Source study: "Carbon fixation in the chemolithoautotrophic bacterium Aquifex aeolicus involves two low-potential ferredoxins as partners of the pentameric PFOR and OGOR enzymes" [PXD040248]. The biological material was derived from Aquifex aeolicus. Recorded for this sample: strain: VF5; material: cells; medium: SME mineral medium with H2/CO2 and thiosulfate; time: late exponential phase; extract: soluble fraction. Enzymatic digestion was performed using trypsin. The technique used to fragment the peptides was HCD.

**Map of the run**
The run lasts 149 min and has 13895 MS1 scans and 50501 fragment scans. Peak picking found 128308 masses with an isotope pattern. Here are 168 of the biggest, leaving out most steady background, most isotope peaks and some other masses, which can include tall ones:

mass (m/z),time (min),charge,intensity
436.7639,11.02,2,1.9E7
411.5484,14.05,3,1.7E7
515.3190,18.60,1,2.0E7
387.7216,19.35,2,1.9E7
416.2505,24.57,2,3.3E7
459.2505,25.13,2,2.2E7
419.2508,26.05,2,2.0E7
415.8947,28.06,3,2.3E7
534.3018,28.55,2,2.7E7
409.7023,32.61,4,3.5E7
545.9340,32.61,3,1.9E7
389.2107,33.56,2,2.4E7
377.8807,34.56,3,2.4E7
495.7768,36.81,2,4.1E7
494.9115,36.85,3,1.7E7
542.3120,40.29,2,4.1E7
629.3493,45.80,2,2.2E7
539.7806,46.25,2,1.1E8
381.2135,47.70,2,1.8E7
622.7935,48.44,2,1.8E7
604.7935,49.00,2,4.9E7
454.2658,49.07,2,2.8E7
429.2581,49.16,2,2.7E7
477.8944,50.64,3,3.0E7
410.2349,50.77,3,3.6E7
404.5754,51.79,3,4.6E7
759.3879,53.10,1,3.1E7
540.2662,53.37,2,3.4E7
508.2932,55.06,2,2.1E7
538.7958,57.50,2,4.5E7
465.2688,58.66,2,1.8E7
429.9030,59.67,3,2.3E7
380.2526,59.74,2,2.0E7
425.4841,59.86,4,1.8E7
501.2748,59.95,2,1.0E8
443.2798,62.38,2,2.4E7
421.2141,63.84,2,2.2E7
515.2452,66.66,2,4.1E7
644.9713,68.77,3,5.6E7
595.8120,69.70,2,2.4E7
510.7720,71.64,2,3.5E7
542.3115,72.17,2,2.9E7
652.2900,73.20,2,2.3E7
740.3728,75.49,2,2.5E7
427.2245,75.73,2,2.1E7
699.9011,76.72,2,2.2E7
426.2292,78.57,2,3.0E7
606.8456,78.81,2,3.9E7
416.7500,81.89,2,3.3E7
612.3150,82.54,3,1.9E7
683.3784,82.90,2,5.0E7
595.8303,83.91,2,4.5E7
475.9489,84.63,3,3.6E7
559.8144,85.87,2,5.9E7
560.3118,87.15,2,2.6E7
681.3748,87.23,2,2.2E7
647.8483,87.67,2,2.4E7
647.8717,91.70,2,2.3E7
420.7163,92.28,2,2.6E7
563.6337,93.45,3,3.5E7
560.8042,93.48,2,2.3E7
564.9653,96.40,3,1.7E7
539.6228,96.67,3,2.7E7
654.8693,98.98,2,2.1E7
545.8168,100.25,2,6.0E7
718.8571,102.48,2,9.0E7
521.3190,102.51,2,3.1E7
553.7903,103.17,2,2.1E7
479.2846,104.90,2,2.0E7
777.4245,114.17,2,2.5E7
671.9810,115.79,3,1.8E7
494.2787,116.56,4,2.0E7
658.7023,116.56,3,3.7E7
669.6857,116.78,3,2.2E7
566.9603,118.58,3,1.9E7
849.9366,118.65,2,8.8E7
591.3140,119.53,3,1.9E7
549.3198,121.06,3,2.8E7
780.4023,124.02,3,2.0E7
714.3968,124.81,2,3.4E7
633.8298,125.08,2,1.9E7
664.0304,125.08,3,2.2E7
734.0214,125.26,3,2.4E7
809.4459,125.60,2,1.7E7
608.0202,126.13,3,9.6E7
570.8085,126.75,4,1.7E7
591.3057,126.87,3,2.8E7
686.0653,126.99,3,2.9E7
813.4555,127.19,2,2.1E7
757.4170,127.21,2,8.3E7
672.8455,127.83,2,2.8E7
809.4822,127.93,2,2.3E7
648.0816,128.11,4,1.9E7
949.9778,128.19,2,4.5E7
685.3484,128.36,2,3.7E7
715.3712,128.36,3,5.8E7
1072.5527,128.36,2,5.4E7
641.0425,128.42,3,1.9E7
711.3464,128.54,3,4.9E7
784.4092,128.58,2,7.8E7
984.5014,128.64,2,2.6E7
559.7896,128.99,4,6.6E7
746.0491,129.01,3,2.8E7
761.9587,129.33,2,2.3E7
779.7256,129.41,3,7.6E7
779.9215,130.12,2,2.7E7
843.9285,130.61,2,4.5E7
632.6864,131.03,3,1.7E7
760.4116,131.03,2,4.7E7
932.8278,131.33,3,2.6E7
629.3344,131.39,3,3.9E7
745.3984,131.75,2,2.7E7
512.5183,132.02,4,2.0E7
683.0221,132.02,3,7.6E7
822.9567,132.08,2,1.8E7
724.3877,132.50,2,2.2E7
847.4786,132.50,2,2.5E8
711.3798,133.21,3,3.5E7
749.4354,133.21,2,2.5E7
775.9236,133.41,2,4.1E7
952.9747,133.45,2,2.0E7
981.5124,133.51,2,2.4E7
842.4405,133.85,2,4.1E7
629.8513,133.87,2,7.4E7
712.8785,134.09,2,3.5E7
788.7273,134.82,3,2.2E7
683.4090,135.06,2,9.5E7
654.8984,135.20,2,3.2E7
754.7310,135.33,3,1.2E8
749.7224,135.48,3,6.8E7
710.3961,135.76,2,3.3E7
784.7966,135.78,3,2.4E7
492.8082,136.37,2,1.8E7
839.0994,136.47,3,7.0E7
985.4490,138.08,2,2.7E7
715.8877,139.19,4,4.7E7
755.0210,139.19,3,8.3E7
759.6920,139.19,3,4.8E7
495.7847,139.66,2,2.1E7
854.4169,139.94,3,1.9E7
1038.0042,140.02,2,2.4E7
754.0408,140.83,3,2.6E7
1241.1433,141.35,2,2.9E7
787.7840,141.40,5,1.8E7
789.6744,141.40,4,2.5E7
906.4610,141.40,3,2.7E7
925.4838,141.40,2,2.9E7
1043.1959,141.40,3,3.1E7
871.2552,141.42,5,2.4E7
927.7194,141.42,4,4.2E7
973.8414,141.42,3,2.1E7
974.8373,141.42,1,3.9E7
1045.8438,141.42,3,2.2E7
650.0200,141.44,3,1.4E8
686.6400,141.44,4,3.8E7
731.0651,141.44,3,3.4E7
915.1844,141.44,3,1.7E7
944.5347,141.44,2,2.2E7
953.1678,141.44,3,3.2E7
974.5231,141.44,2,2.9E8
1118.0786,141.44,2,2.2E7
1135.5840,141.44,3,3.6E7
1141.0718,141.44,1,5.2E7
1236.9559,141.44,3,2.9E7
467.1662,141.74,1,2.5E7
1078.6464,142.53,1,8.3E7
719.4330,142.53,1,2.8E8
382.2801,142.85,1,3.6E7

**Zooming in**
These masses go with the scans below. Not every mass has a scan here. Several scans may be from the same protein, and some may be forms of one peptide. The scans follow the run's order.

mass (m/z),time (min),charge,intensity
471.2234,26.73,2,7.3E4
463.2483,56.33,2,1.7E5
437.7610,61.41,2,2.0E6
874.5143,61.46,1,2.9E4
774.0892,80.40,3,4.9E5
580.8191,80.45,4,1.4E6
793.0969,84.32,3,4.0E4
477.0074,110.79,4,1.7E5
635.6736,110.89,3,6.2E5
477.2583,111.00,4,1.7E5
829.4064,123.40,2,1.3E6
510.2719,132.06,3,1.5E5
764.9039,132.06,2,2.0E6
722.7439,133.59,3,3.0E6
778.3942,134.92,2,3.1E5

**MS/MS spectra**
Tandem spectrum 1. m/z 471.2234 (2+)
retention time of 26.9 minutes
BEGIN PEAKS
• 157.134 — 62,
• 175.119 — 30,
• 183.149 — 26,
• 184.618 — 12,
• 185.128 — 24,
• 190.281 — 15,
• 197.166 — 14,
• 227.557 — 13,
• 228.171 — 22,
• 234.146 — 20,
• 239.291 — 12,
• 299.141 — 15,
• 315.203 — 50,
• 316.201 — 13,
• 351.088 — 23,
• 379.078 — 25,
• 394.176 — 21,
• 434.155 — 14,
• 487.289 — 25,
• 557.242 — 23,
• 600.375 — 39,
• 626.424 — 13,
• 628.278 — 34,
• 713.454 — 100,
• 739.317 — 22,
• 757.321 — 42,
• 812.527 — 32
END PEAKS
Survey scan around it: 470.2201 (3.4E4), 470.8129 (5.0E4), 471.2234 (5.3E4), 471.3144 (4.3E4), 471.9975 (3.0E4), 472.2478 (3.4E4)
Assignments:
- 234.146: y2 +SK
- 394.176: y3 +C[+57.0215]
- 557.242: y4 +Y
- 628.278: y5 +A
- 757.321: y6 +E
- 185.128: b2 +AL
- 739.317: y6-18
- 157.134: a2
Top hit: ALEAYC[+57.0215]SK (0.99)
Source protein: Uncharacterized lipoprotein aq_1262 (aq_1262, O67301)
Apparently also in the isolation window: KVIITAPAK, 2+, precursor 470.81. Ions: b2 228.171, y3 315.203, y5 487.289, y6 600.375, b6 626.424, y7 713.454, y8 812.527

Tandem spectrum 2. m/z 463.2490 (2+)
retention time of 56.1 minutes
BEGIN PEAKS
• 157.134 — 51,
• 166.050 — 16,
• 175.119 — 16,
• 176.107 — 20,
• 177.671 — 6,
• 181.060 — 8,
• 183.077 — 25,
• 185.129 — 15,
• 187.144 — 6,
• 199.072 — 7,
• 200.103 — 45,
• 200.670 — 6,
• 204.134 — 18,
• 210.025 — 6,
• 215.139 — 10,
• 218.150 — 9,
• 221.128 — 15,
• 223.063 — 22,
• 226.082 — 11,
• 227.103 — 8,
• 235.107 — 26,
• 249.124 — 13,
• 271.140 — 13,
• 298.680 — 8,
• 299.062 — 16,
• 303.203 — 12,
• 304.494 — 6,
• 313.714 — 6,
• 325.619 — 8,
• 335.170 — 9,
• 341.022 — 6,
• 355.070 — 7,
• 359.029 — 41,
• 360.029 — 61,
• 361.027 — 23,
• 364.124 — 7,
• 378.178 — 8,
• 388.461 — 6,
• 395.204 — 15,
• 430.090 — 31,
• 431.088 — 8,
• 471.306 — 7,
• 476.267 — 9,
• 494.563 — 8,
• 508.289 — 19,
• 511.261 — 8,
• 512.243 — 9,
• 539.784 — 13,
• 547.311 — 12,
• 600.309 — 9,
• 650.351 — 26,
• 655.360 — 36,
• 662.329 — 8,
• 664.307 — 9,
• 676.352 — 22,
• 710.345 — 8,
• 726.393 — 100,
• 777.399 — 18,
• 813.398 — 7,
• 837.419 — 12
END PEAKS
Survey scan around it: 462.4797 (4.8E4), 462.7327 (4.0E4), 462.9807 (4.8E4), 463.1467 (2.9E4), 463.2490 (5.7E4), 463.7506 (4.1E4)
Assignments:
- 175.119: y1 +R
- 395.204: y3 +YG
- 508.289: y4 +I
- 655.360: y5 +F
- 726.393: y6 +A
- 200.103: b2 +AQ
- 271.140: b3 +A
- 378.178: y3-17
- 837.419: y7-17
- 183.077: b2-17
Top hit: AQAFIYGR (0.99)
Source protein: Uncharacterized lipoprotein aq_1262 (aq_1262, O67301)

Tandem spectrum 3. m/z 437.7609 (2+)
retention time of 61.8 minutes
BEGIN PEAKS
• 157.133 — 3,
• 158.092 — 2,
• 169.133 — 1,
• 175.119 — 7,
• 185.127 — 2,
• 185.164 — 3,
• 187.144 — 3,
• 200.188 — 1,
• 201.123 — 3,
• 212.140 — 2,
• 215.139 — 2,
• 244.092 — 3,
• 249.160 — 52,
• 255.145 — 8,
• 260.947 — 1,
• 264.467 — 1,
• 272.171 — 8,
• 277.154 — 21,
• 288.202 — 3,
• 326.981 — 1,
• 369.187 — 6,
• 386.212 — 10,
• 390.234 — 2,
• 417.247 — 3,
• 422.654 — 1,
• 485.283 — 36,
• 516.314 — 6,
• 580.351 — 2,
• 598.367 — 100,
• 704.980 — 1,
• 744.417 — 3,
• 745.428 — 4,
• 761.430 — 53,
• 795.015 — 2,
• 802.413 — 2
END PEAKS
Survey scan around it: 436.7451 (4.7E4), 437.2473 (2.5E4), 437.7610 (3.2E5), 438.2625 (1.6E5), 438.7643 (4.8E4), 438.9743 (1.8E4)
Assignments:
- 175.119: y1 +R
- 272.171: y2 +P
- 386.212: y3 +N
- 485.283: y4 +V
- 598.367: y5 +L
- 761.430: y6 +Y
- 277.154: b2 +IY
- 390.234: b3 +L
- 158.092: y1-17
- 255.145: y2-17
- 369.187: y3-17
- 249.160: a2
Top hit: IYLVNPR (0.99)
Source protein: CoA-binding domain-containing protein (aq_1869, O67717)

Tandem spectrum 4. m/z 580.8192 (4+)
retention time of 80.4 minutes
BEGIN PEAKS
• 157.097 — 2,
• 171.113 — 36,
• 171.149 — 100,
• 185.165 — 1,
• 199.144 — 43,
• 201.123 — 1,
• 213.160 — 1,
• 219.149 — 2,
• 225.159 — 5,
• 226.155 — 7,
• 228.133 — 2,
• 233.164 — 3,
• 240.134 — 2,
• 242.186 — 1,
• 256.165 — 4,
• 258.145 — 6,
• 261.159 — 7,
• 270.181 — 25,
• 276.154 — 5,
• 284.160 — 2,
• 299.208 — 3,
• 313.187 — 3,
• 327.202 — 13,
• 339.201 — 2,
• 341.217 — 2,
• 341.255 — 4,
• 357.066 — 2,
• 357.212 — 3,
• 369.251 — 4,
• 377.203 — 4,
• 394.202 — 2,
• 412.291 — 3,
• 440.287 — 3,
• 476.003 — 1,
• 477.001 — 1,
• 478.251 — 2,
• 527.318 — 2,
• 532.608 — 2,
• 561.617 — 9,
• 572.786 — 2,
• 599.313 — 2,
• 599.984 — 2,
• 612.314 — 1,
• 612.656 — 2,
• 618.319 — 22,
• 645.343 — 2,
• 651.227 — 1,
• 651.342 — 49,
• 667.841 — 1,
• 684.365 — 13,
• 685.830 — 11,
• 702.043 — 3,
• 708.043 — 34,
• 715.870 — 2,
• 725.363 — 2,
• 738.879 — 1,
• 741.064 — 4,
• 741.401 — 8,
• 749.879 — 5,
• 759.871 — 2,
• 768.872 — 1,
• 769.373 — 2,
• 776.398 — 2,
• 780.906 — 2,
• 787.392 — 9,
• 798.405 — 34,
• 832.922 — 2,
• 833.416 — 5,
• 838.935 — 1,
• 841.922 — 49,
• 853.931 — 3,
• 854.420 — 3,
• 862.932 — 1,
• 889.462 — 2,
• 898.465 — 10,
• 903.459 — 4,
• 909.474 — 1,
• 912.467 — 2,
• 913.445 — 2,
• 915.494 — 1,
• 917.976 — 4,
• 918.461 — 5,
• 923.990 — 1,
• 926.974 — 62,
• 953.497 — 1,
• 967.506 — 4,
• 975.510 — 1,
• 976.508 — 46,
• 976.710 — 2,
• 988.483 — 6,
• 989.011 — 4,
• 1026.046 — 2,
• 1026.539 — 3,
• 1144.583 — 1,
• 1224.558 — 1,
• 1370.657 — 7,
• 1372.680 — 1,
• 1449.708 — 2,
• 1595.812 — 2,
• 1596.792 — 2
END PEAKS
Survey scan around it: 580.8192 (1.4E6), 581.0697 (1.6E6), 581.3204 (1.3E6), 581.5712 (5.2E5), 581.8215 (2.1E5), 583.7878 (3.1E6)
Assignments:
- 276.154: y2 +EK
- 377.203: y3 +T
- 478.251: y4 +T
- 572.786: y9(2+)
- 1370.657: y11 +PE
- 685.830: y11(2+)
- 749.879: y12(2+) +K
- 1595.812: y13 +P
- 798.405: y13(2+)
- 532.608: y13(3+)
- 841.922: y14(2+) +S
- 561.617: y14(3+)
- 898.465: y15(2+) +I
- 599.313: y15(3+)
- 926.974: y16(2+) +G
- 618.319: y16(3+)
- 976.508: y17(2+) +V
- 651.342: y17(3+)
- 1026.046: y18(2+) +V
- 684.365: y18(3+)
- 708.043: y19(3+) +A
- 741.064: y20(3+) +V
- 199.144: b2 +VV
- 270.181: b3 +A
- 369.251: b4 +V
- 258.145: y2-18
- 832.922: y14-18(2+)
- 833.416: y14-17(2+)
- 889.462: y15-18(2+)
- 917.976: y16-18(2+)
- 918.461: y16-17(2+)
- 967.506: y17-18(2+)
- 171.149: a2
- 242.186: a3
- 341.255: a4
- 157.097: internal-VG
- 171.113: internal-VA
- 201.123: internal-IS
- 226.155: internal-PK
- 256.165: internal-VVG
- 313.187: internal-SPK
- 327.202: internal-AVVG
- 357.212: internal-VGIS
- 741.401: y20(3+) iso1
- 1026.539: y18(2+) iso1
Top hit: VVAVVGISPKPERPSYYTTEK (0.99)
Source protein: CoA-binding domain-containing protein (aq_1869, O67717)

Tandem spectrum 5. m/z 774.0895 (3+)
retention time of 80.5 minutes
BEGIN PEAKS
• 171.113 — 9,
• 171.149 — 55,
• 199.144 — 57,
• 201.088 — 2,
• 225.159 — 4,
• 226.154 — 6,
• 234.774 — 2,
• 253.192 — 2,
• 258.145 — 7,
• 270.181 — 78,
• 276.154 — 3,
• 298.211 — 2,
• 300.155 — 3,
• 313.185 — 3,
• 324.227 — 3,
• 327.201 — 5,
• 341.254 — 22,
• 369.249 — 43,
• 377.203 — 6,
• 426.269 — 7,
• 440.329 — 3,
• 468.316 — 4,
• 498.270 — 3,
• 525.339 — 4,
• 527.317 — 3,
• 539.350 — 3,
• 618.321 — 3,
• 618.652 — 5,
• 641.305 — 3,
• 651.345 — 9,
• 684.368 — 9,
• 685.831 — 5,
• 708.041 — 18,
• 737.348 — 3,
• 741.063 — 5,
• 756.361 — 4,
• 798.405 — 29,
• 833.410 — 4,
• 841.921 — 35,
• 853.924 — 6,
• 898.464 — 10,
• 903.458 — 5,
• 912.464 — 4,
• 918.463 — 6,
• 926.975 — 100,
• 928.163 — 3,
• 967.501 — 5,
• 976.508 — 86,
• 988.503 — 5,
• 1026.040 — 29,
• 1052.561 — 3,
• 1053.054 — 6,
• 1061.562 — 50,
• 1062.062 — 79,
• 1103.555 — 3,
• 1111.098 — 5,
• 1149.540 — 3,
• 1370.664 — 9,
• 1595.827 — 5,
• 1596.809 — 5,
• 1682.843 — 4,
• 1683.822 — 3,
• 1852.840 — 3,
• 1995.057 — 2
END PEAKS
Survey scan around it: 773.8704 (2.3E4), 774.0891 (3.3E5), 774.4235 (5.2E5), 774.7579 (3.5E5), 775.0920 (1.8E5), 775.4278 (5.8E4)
The same neutral mass as scan 4, in a different charge state and at about the same time. The peaks in common include scan 4's y14(2+), y15(2+), y16(2+), y17(2+), y18(2+), y18(3+), y19(3+) and y20(3+).
Assignments:
- 276.154: y2 +EK
- 377.203: y3 +T
- 1370.664: y11
- 685.831: y11(2+)
- 798.405: y13(2+) +PK
- 1682.843: y14 +S
- 841.921: y14(2+)
- 898.464: y15(2+) +I
- 926.975: y16(2+) +G
- 976.508: y17(2+) +V
- 1026.040: y18(2+) +V
- 684.368: y18(3+)
- 1061.562: y19(2+) +A
- 708.041: y19(3+)
- 1111.098: y20(2+) +V
- 741.063: y20(3+)
- 199.144: b2 +VV
- 270.181: b3 +A
- 369.249: b4 +V
- 468.316: b5 +V
- 525.339: b6 +G
- 258.145: y2-18
- 833.410: y14-17(2+)
- 918.463: y16-17(2+)
- 967.501: y17-18(2+)
- 1052.561: y19-18(2+)
- 1053.054: y19-17(2+)
- 171.149: a2
- 341.254: a4
- 171.113: internal-VA
- 226.154: internal-PK
- 313.185: internal-SPK
- 327.201: internal-AVVG
- 426.269: internal-ISPK
- 1062.062: y19(2+) iso1
Top hit: VVAVVGISPKPERPSYYTTEK (0.99)
Source protein: CoA-binding domain-containing protein (aq_1869, O67717)

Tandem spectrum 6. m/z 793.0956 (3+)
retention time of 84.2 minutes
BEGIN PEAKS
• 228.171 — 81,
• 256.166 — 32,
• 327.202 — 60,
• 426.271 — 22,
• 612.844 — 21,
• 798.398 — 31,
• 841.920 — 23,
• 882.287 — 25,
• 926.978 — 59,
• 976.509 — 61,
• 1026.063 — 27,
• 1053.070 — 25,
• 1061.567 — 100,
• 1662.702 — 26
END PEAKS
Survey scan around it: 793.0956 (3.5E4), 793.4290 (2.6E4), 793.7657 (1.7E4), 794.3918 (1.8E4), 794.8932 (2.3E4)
Assignments:
- 798.398: y13(2+)
- 841.920: y14(2+) +S
- 926.978: y16(2+) +GI
- 976.509: y17(2+) +V
- 1061.567: y19(2+) +AV
- 256.166: b2 +[+57.0215]-VV
- 327.202: b3 +A
- 426.271: b4 +V
- 228.171: a2
Top hit: [+57.0215]-VVAVVGISPKPERPSYYTTEK (0.35); or something else (0.65)
Source protein: CoA-binding domain-containing protein (aq_1869, O67717), if the peptide is right

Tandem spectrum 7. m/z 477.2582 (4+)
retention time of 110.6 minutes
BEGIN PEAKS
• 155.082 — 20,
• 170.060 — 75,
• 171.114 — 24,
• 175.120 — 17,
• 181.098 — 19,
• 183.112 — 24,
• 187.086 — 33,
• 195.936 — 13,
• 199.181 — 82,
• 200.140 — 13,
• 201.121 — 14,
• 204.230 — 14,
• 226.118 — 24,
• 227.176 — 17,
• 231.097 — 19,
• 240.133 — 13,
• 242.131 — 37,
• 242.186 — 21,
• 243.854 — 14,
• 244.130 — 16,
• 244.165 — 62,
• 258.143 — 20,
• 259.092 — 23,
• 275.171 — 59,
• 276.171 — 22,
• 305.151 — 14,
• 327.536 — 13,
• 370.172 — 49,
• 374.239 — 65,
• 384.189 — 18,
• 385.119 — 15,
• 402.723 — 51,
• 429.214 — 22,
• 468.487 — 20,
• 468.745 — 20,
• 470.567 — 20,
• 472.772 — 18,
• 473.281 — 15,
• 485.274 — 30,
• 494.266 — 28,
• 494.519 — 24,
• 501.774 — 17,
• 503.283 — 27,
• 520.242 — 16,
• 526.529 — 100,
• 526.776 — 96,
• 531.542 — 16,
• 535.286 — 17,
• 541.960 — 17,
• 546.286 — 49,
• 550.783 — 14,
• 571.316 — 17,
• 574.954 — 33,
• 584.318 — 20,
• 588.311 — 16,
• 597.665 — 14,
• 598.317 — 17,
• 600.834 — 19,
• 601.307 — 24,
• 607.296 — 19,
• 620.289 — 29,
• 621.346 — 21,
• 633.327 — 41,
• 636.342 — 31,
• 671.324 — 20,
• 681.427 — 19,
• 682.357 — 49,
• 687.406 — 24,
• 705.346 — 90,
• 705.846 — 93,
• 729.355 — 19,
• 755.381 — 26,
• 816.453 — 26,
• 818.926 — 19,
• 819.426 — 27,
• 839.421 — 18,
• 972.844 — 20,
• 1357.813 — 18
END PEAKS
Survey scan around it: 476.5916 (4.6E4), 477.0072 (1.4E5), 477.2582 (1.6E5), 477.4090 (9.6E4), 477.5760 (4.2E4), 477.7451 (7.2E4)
Assignments:
- 275.171: y3 +GAK
- 374.239: y4 +V
- 503.283: y5 +E
- 687.406: y7 +AL
- 816.453: y8 +E
- 472.772: y9(2+) +K
- 597.665: y17(3+)
- 620.289: b6
- 200.140: y2-18
- 201.121: y2-17
- 258.143: y3-17
- 485.274: y5-18
- 601.307: b11-17(2+)
Top hit: NPAHAEEVIKEALEVGAK picked at isotope +1 (0.90)
Source protein: CoA-binding domain-containing protein (aq_1869, O67717)

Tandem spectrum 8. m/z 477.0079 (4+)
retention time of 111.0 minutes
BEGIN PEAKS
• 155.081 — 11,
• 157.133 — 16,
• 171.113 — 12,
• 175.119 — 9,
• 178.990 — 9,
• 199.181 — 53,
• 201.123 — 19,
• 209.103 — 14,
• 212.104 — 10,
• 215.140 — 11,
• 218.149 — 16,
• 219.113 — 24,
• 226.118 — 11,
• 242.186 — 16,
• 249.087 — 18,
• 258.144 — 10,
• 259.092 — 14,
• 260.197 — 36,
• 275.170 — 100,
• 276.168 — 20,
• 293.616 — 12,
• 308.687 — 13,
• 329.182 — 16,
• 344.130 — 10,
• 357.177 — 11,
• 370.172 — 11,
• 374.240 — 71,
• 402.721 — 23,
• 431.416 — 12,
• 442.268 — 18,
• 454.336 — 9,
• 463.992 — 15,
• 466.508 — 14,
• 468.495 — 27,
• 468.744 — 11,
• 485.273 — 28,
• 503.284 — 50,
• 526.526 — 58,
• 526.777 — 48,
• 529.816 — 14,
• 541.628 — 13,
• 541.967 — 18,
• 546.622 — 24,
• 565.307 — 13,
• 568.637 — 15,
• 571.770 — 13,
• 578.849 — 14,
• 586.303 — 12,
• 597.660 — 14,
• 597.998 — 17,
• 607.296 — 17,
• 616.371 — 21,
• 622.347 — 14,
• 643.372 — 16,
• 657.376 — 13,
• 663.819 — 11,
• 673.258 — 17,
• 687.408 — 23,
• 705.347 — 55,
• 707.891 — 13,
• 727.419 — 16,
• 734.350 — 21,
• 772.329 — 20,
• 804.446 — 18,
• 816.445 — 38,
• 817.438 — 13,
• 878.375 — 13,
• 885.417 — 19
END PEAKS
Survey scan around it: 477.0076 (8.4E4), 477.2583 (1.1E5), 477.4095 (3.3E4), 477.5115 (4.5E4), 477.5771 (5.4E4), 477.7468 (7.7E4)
Assignments:
- 218.149: y2 +AK
- 275.170: y3 +G
- 374.240: y4 +V
- 503.284: y5 +E
- 616.371: y6 +L
- 308.687: y6(2+)
- 687.408: y7 +A
- 816.445: y8 +E
- 578.849: y11(2+) +VIK
- 643.372: y12(2+) +E
- 707.891: y13(2+) +E
- 541.628: y15(3+) +HA
- 565.307: y16(3+) +A
- 597.660: y17(3+) +P
- 212.104: b2 +NP
- 201.123: y2-17
- 258.144: y3-17
- 485.273: y5-18
- 329.182: internal-KEA
- 357.177: internal-EVGA
- 442.268: internal-IKEA
- 541.967: y15(3+) iso1
- 597.998: y17(3+) iso1
Top hit: NPAHAEEVIKEALEVGAK (0.99)
Source protein: CoA-binding domain-containing protein (aq_1869, O67717)

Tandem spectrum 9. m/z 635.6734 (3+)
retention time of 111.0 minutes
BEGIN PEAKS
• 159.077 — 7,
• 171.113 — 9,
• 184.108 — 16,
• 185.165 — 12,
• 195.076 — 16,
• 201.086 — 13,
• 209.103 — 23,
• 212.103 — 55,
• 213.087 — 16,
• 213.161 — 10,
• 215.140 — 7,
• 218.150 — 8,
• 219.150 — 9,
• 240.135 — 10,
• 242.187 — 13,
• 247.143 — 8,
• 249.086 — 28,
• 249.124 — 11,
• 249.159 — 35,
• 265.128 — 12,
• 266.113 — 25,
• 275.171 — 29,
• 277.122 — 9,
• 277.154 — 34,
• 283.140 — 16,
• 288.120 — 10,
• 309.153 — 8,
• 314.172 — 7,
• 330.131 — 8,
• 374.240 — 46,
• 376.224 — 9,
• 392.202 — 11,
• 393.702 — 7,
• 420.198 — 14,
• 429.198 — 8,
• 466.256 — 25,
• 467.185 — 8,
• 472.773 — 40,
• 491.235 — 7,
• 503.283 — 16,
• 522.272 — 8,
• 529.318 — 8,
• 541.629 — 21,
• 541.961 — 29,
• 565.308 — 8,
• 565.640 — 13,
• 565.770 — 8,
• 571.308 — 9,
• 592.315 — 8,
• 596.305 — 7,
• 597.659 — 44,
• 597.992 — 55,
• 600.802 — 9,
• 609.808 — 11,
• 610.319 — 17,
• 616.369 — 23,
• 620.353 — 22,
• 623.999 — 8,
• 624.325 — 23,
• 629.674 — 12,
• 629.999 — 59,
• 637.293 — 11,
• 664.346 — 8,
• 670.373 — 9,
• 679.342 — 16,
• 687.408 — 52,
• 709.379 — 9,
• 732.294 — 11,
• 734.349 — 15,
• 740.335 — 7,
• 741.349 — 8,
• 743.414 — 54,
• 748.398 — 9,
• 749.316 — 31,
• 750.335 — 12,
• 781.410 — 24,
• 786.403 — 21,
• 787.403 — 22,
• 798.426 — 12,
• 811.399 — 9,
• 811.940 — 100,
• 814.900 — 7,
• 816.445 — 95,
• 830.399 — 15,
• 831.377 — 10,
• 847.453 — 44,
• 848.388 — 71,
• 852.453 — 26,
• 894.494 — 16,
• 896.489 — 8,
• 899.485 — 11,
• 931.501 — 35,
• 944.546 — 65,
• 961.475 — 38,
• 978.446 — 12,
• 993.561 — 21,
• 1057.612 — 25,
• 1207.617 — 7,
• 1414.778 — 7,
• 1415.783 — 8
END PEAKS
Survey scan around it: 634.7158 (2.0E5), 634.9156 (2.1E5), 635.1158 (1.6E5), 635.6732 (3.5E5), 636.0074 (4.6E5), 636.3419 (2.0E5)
Same neutral mass as scan 8, at another charge and at about the same time. Shared peaks include that scan's y4, y5, y6, y7, y8, y15(3+), y16(3+) and y17(3+).
Assignments:
- 218.150: y2 +AK
- 275.171: y3 +G
- 374.240: y4 +V
- 503.283: y5 +E
- 616.369: y6 +L
- 687.408: y7 +A
- 816.445: y8 +E
- 944.546: y9 +K
- 472.773: y9(2+)
- 1057.612: y10 +I
- 529.318: y10(2+)
- 1414.778: y13 +EEV
- 743.414: y14(2+) +A
- 811.940: y15(2+) +H
- 541.629: y15(3+)
- 847.453: y16(2+) +A
- 565.308: y16(3+)
- 597.659: y17(3+) +P
- 212.103: b2 +NP
- 283.140: b3 +A
- 420.198: b4 +H
- 491.235: b5 +A
- 749.316: b7 +EE
- 848.388: b8 +V
- 961.475: b9 +I
- 609.808: b11(2+) +KE
- 670.373: y7-17
- 798.426: y8-18
- 195.076: b2-17
- 265.128: b3-18
- 266.113: b3-17
- 732.294: b7-17
- 600.802: b11-18(2+)
- 184.108: a2
- 392.202: a4
- 629.674: precursor-18(3+)
- 629.999: precursor-17(3+)
- 185.165: internal-VI-28
- 201.086: internal-AE
- 209.103: internal-AH
- 213.161: internal-VI
- 242.187: internal-IK
- 314.172: internal-EAL
- 330.131: internal-AEE
- 429.198: internal-AEEV
- 467.185: internal-HAEE
- 541.961: y15(3+) iso1
- 565.640: y16(3+) iso1
- 597.992: y17(3+) iso1
- 1415.783: y13 iso1
Top hit: NPAHAEEVIKEALEVGAK (0.99)
Source protein: CoA-binding domain-containing protein (aq_1869, O67717)

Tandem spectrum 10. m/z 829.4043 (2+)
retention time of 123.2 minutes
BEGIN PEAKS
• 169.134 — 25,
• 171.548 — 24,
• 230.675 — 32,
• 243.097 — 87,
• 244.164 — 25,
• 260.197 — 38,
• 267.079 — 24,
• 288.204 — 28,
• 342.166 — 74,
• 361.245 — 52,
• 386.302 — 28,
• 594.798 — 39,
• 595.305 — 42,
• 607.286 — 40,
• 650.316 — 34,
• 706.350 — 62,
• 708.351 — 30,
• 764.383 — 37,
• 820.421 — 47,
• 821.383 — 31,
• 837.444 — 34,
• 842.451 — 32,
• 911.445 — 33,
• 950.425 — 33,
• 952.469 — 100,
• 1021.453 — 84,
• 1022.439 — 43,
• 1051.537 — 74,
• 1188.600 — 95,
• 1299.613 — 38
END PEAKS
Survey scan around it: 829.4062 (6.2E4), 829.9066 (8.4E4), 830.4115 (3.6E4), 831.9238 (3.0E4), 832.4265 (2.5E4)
Assignments:
- 260.197: y2 +LK
- 361.245: y3 +T
- 837.444: y7
- 952.469: y8 +D
- 1051.537: y9 +V
- 1188.600: y10 +H
- 594.798: y10(2+)
- 708.351: y12(2+) +VQ
- 243.097: b2 +[+42.0106]-AE
- 342.166: b3 +V
- 607.286: b5 +QH
- 706.350: b6 +V
- 821.383: b7 +D
- 950.425: b8 +E
- 1021.453: b9 +A
- 820.421: y7-17
- 1299.613: y11-17
- 650.316: y11-17(2+)
- 764.383: y13-17(2+)
- 595.305: y10(2+) iso1
Top hit: [+42.0106]-AEVQHVDEAFETLK (0.99)
Source protein: CoA-binding domain-containing protein (aq_1869, O67717)

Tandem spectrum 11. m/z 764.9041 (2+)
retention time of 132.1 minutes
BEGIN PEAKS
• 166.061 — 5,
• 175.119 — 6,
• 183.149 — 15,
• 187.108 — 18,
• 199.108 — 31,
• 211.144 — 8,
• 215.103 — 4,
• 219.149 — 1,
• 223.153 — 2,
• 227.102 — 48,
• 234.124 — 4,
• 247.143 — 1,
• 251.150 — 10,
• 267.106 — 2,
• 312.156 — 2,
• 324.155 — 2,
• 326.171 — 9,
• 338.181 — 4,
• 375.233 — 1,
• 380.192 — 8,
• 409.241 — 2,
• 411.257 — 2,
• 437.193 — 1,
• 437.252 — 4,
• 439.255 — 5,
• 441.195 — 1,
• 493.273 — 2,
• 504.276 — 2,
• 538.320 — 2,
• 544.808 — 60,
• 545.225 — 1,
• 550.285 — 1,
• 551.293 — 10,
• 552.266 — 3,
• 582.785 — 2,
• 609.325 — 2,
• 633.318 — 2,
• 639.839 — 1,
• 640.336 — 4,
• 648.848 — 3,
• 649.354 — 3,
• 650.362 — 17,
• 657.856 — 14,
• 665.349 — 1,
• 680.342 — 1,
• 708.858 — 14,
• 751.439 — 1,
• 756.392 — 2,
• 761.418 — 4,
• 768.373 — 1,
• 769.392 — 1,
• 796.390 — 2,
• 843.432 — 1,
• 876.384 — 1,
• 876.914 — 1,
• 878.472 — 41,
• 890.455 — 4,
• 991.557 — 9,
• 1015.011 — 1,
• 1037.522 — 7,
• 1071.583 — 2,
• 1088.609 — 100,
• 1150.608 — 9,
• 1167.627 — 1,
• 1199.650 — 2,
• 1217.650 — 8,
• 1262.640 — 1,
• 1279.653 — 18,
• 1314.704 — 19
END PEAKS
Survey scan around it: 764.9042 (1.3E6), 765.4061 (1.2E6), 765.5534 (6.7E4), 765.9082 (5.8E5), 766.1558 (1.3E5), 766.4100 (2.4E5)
Assignments:
- 175.119: y1 +R
- 338.181: y2 +Y
- 437.252: y3 +V
- 551.293: y4 +N
- 650.362: y5 +V
- 878.472: y7 +DI
- 991.557: y8 +I
- 1088.609: y9 +P
- 544.808: y9(2+)
- 1217.650: y10 +E
- 609.325: y10(2+)
- 1314.704: y11 +P
- 657.856: y11(2+)
- 215.103: b2 +DV
- 312.156: b3 +P
- 441.195: b4 +E
- 1071.583: y9-17
- 1199.650: y10-18
- 648.848: y11-18(2+)
- 633.318: b6-18
- 187.108: a2
- 756.392: precursor-17(2+)
- 183.149: internal-PI-28
- 199.108: internal-PE-28
- 211.144: internal-PI
- 227.102: internal-PE
- 324.155: internal-PEP
- 326.171: internal-VPE
- 439.255: internal-PIDI
- 538.320: internal-PIDIV
- 552.266: internal-PEPID
- 665.349: internal-PEPIDI
- 649.354: y11-18(2+) iso1
Top hit: DVPEPIDIVNVYR (0.99)
Source protein: CoA-binding domain-containing protein (aq_1869, O67717)

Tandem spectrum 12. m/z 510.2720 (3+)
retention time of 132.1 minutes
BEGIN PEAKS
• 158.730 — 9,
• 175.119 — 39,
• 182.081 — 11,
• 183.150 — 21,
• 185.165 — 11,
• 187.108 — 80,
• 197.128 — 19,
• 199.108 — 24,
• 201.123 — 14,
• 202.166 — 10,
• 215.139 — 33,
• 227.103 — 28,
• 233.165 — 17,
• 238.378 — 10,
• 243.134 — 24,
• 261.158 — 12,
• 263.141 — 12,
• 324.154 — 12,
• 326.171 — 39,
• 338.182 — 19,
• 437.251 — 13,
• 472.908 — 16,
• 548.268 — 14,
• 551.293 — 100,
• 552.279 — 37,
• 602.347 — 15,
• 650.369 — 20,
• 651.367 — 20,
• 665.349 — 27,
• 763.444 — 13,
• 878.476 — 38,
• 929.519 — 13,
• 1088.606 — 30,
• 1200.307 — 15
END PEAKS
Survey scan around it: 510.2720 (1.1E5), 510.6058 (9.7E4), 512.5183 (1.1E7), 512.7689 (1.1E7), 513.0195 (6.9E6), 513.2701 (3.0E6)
Same neutral mass as scan 11, in a different charge state and at about the same time. Shared peaks include scan 11's y1, y2, y3, y4, y7 and y9.
Assignments:
- 175.119: y1 +R
- 338.182: y2 +Y
- 437.251: y3 +V
- 551.293: y4 +N
- 763.444: y6 +IV
- 878.476: y7 +D
- 1088.606: y9 +PI
- 187.108: a2
- 197.128: internal-VP
- 199.108: internal-PE-28
- 227.103: internal-PE
- 263.141: internal-VY
- 324.154: internal-PEP
- 326.171: internal-VPE
- 665.349: internal-PEPIDI
Top hit: DVPEPIDIVNVYR (0.99)
Source protein: CoA-binding domain-containing protein (aq_1869, O67717)

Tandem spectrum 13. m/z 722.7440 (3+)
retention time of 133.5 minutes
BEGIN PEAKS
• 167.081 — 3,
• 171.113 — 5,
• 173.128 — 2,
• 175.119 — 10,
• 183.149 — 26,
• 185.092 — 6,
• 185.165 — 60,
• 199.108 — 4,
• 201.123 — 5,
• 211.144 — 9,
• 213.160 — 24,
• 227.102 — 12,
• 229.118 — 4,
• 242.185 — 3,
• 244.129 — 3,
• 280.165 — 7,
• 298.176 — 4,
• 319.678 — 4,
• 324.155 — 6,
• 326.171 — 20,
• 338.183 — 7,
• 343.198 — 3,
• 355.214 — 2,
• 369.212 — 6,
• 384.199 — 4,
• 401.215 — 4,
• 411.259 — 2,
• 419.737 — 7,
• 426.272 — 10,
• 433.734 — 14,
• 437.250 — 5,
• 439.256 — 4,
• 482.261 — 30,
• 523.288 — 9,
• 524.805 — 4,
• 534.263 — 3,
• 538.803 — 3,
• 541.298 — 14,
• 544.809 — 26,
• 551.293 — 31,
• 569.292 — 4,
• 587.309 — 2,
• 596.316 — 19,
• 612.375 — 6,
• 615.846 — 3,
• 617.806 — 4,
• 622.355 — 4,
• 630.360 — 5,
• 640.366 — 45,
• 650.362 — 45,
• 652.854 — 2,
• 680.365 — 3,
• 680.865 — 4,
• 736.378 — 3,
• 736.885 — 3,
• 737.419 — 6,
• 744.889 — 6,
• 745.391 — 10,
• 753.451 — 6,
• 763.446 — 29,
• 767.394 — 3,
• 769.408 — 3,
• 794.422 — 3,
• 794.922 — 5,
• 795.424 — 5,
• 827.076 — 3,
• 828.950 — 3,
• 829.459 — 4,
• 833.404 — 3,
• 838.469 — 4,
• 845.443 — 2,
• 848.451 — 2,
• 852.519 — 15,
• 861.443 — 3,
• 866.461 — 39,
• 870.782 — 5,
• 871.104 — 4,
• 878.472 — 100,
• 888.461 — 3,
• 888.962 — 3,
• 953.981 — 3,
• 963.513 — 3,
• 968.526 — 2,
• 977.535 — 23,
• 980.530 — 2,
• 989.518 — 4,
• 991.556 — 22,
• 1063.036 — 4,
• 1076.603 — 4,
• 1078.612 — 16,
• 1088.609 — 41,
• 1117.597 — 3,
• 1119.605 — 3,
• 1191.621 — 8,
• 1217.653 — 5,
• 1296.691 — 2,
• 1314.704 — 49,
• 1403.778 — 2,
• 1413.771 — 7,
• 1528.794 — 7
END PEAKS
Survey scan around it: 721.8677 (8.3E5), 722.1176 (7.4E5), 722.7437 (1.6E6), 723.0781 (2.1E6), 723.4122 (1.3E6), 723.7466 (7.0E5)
Compared with scan 12, the neutral mass is about 637.42 Da heavier. The peaks in common include that scan's y1, y2, y3, y4, y6, y7 and y9.
Assignments:
- 175.119: y1 +R
- 338.183: y2 +Y
- 437.250: y3 +V
- 551.293: y4 +N
- 650.362: y5 +V
- 763.446: y6 +I
- 878.472: y7 +D
- 991.556: y8 +I
- 1088.609: y9 +P
- 544.809: y9(2+)
- 1217.653: y10 +E
- 1314.704: y11 +P
- 1413.771: y12 +V
- 1528.794: y13 +D
- 828.950: y14(2+) +K
- 977.535: y17(2+) +PSL
- 213.160: b2 +VL
- 753.451: b7
- 852.519: b8 +V
- 1078.612: b10 +PE
- 1403.778: b13 +PID
- 534.263: y4-17
- 861.443: y7-17
- 1296.691: y11-18
- 968.526: y17-18(2+)
- 185.165: a2
- 167.081: internal-PS-18
- 173.128: internal-SL-28
- 183.149: internal-LP-28
- 185.092: internal-PS
- 199.108: internal-PE-28
- 201.123: internal-SL
- 211.144: internal-LP
- 227.102: internal-PE
- 229.118: internal-ID
- 242.185: internal-LK
- 244.129: internal-KD
- 280.165: internal-LPS-18
- 298.176: internal-LPS
- 324.155: internal-PEP
- 326.171: internal-VPE
- 343.198: internal-KDV
- 411.259: internal-LPSL
- 426.272: internal-PSLK
- 439.256: internal-PIDI
- 541.298: internal-PSLKD
- 640.366: internal-PSLKDV
- 829.459: y14(2+) iso1
Top hit: VLPSLKDVPEPIDIVNVYR (0.99)
Source protein: CoA-binding domain-containing protein (aq_1869, O67717)

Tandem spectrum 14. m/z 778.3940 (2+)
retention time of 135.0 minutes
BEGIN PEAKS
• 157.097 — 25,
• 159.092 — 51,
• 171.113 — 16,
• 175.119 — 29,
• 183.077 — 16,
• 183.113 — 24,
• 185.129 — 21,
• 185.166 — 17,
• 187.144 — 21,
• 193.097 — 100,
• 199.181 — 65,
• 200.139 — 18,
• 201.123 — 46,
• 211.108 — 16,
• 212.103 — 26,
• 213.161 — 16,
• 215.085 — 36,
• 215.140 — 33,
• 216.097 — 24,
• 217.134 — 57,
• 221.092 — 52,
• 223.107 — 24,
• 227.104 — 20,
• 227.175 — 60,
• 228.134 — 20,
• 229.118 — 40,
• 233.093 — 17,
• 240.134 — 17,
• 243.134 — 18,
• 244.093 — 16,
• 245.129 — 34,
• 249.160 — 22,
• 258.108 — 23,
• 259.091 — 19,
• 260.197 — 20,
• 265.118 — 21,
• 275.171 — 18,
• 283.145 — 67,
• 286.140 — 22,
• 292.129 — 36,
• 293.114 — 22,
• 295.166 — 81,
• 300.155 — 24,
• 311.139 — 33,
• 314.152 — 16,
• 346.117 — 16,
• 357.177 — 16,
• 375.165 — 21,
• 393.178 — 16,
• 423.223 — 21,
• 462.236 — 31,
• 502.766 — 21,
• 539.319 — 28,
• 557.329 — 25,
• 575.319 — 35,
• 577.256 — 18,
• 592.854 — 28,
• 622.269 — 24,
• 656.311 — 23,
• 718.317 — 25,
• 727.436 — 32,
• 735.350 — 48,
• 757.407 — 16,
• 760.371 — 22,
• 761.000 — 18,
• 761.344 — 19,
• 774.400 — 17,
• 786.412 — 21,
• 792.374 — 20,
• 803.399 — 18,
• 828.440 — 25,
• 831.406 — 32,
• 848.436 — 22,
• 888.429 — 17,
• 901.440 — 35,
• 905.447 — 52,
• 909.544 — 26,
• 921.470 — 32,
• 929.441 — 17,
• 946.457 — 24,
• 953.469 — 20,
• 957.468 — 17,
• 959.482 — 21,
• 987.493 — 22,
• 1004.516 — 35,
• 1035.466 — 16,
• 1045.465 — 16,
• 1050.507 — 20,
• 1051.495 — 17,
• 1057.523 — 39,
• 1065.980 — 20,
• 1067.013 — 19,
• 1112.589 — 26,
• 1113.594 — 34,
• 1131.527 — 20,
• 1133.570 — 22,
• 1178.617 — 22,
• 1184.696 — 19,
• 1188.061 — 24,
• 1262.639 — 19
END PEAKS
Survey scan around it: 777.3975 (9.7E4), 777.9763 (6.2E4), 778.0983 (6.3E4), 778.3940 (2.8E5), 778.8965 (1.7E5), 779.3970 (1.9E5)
Assignments:
- 295.166: y2 +YL
- 423.223: y4 +AG
- 227.175: b2 +II
- 575.319: b5 +YNA
- 735.350: b6 +C[+57.0215]
- 848.436: b7 +I
- 905.447: b8 +G
- 1004.516: b9 +V
- 1133.570: b10 +E
- 718.317: b6-17
- 831.406: b7-17
- 888.429: b8-17
- 987.493: b9-17
- 199.181: a2
Top hit: IIYNAC[+57.0215]IGVEAGYL (0.99)
Source protein: CoA-binding domain-containing protein (aq_1869, O67717)

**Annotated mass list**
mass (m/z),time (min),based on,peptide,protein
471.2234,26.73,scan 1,ALEAYC[+57.0215]SK,aq_1262
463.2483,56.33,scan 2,AQAFIYGR,aq_1262
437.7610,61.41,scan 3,IYLVNPR,CoA-binding domain-containing protein (O67717)
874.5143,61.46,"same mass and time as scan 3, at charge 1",IYLVNPR,CoA-binding domain-containing protein (O67717)
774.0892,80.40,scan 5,VVAVVGISPKPERPSYYTTEK,CoA-binding domain-containing protein (O67717)
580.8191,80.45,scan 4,VVAVVGISPKPERPSYYTTEK,CoA-binding domain-containing protein (O67717)
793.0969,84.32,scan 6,[+57.0215]-VVAVVGISPKPERPSYYTTEK (only a guess),"CoA-binding domain-containing protein (O67717), if the peptide is right"
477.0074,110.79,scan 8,NPAHAEEVIKEALEVGAK,CoA-binding domain-containing protein (O67717)
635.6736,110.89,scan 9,NPAHAEEVIKEALEVGAK,CoA-binding domain-containing protein (O67717)
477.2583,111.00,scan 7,NPAHAEEVIKEALEVGAK picked at isotope +1,CoA-binding domain-containing protein (O67717)
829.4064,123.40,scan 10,[+42.0106]-AEVQHVDEAFETLK,CoA-binding domain-containing protein (O67717)
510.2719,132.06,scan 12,DVPEPIDIVNVYR,CoA-binding domain-containing protein (O67717)
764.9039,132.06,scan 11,DVPEPIDIVNVYR,CoA-binding domain-containing protein (O67717)
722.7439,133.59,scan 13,VLPSLKDVPEPIDIVNVYR,CoA-binding domain-containing protein (O67717)
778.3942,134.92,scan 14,IIYNAC[+57.0215]IGVEAGYL,CoA-binding domain-containing protein (O67717)

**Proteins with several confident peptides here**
- Scans 1 and 2: 2 peptides of Uncharacterized lipoprotein aq_1262 (aq_1262, O67301). These scans cover residues 425-432 and 514-521 of its 564 residues.
- Scans 3, 4, 5, 7, 8, 9, 10, 11, 12, 13 and 14: 7 peptides of CoA-binding domain-containing protein (aq_1869, O67717). These scans cover residues 2-15, 19-39, 48-54, 65-101 and 124-137 of its 137 residues. Scan 6 may belong here too.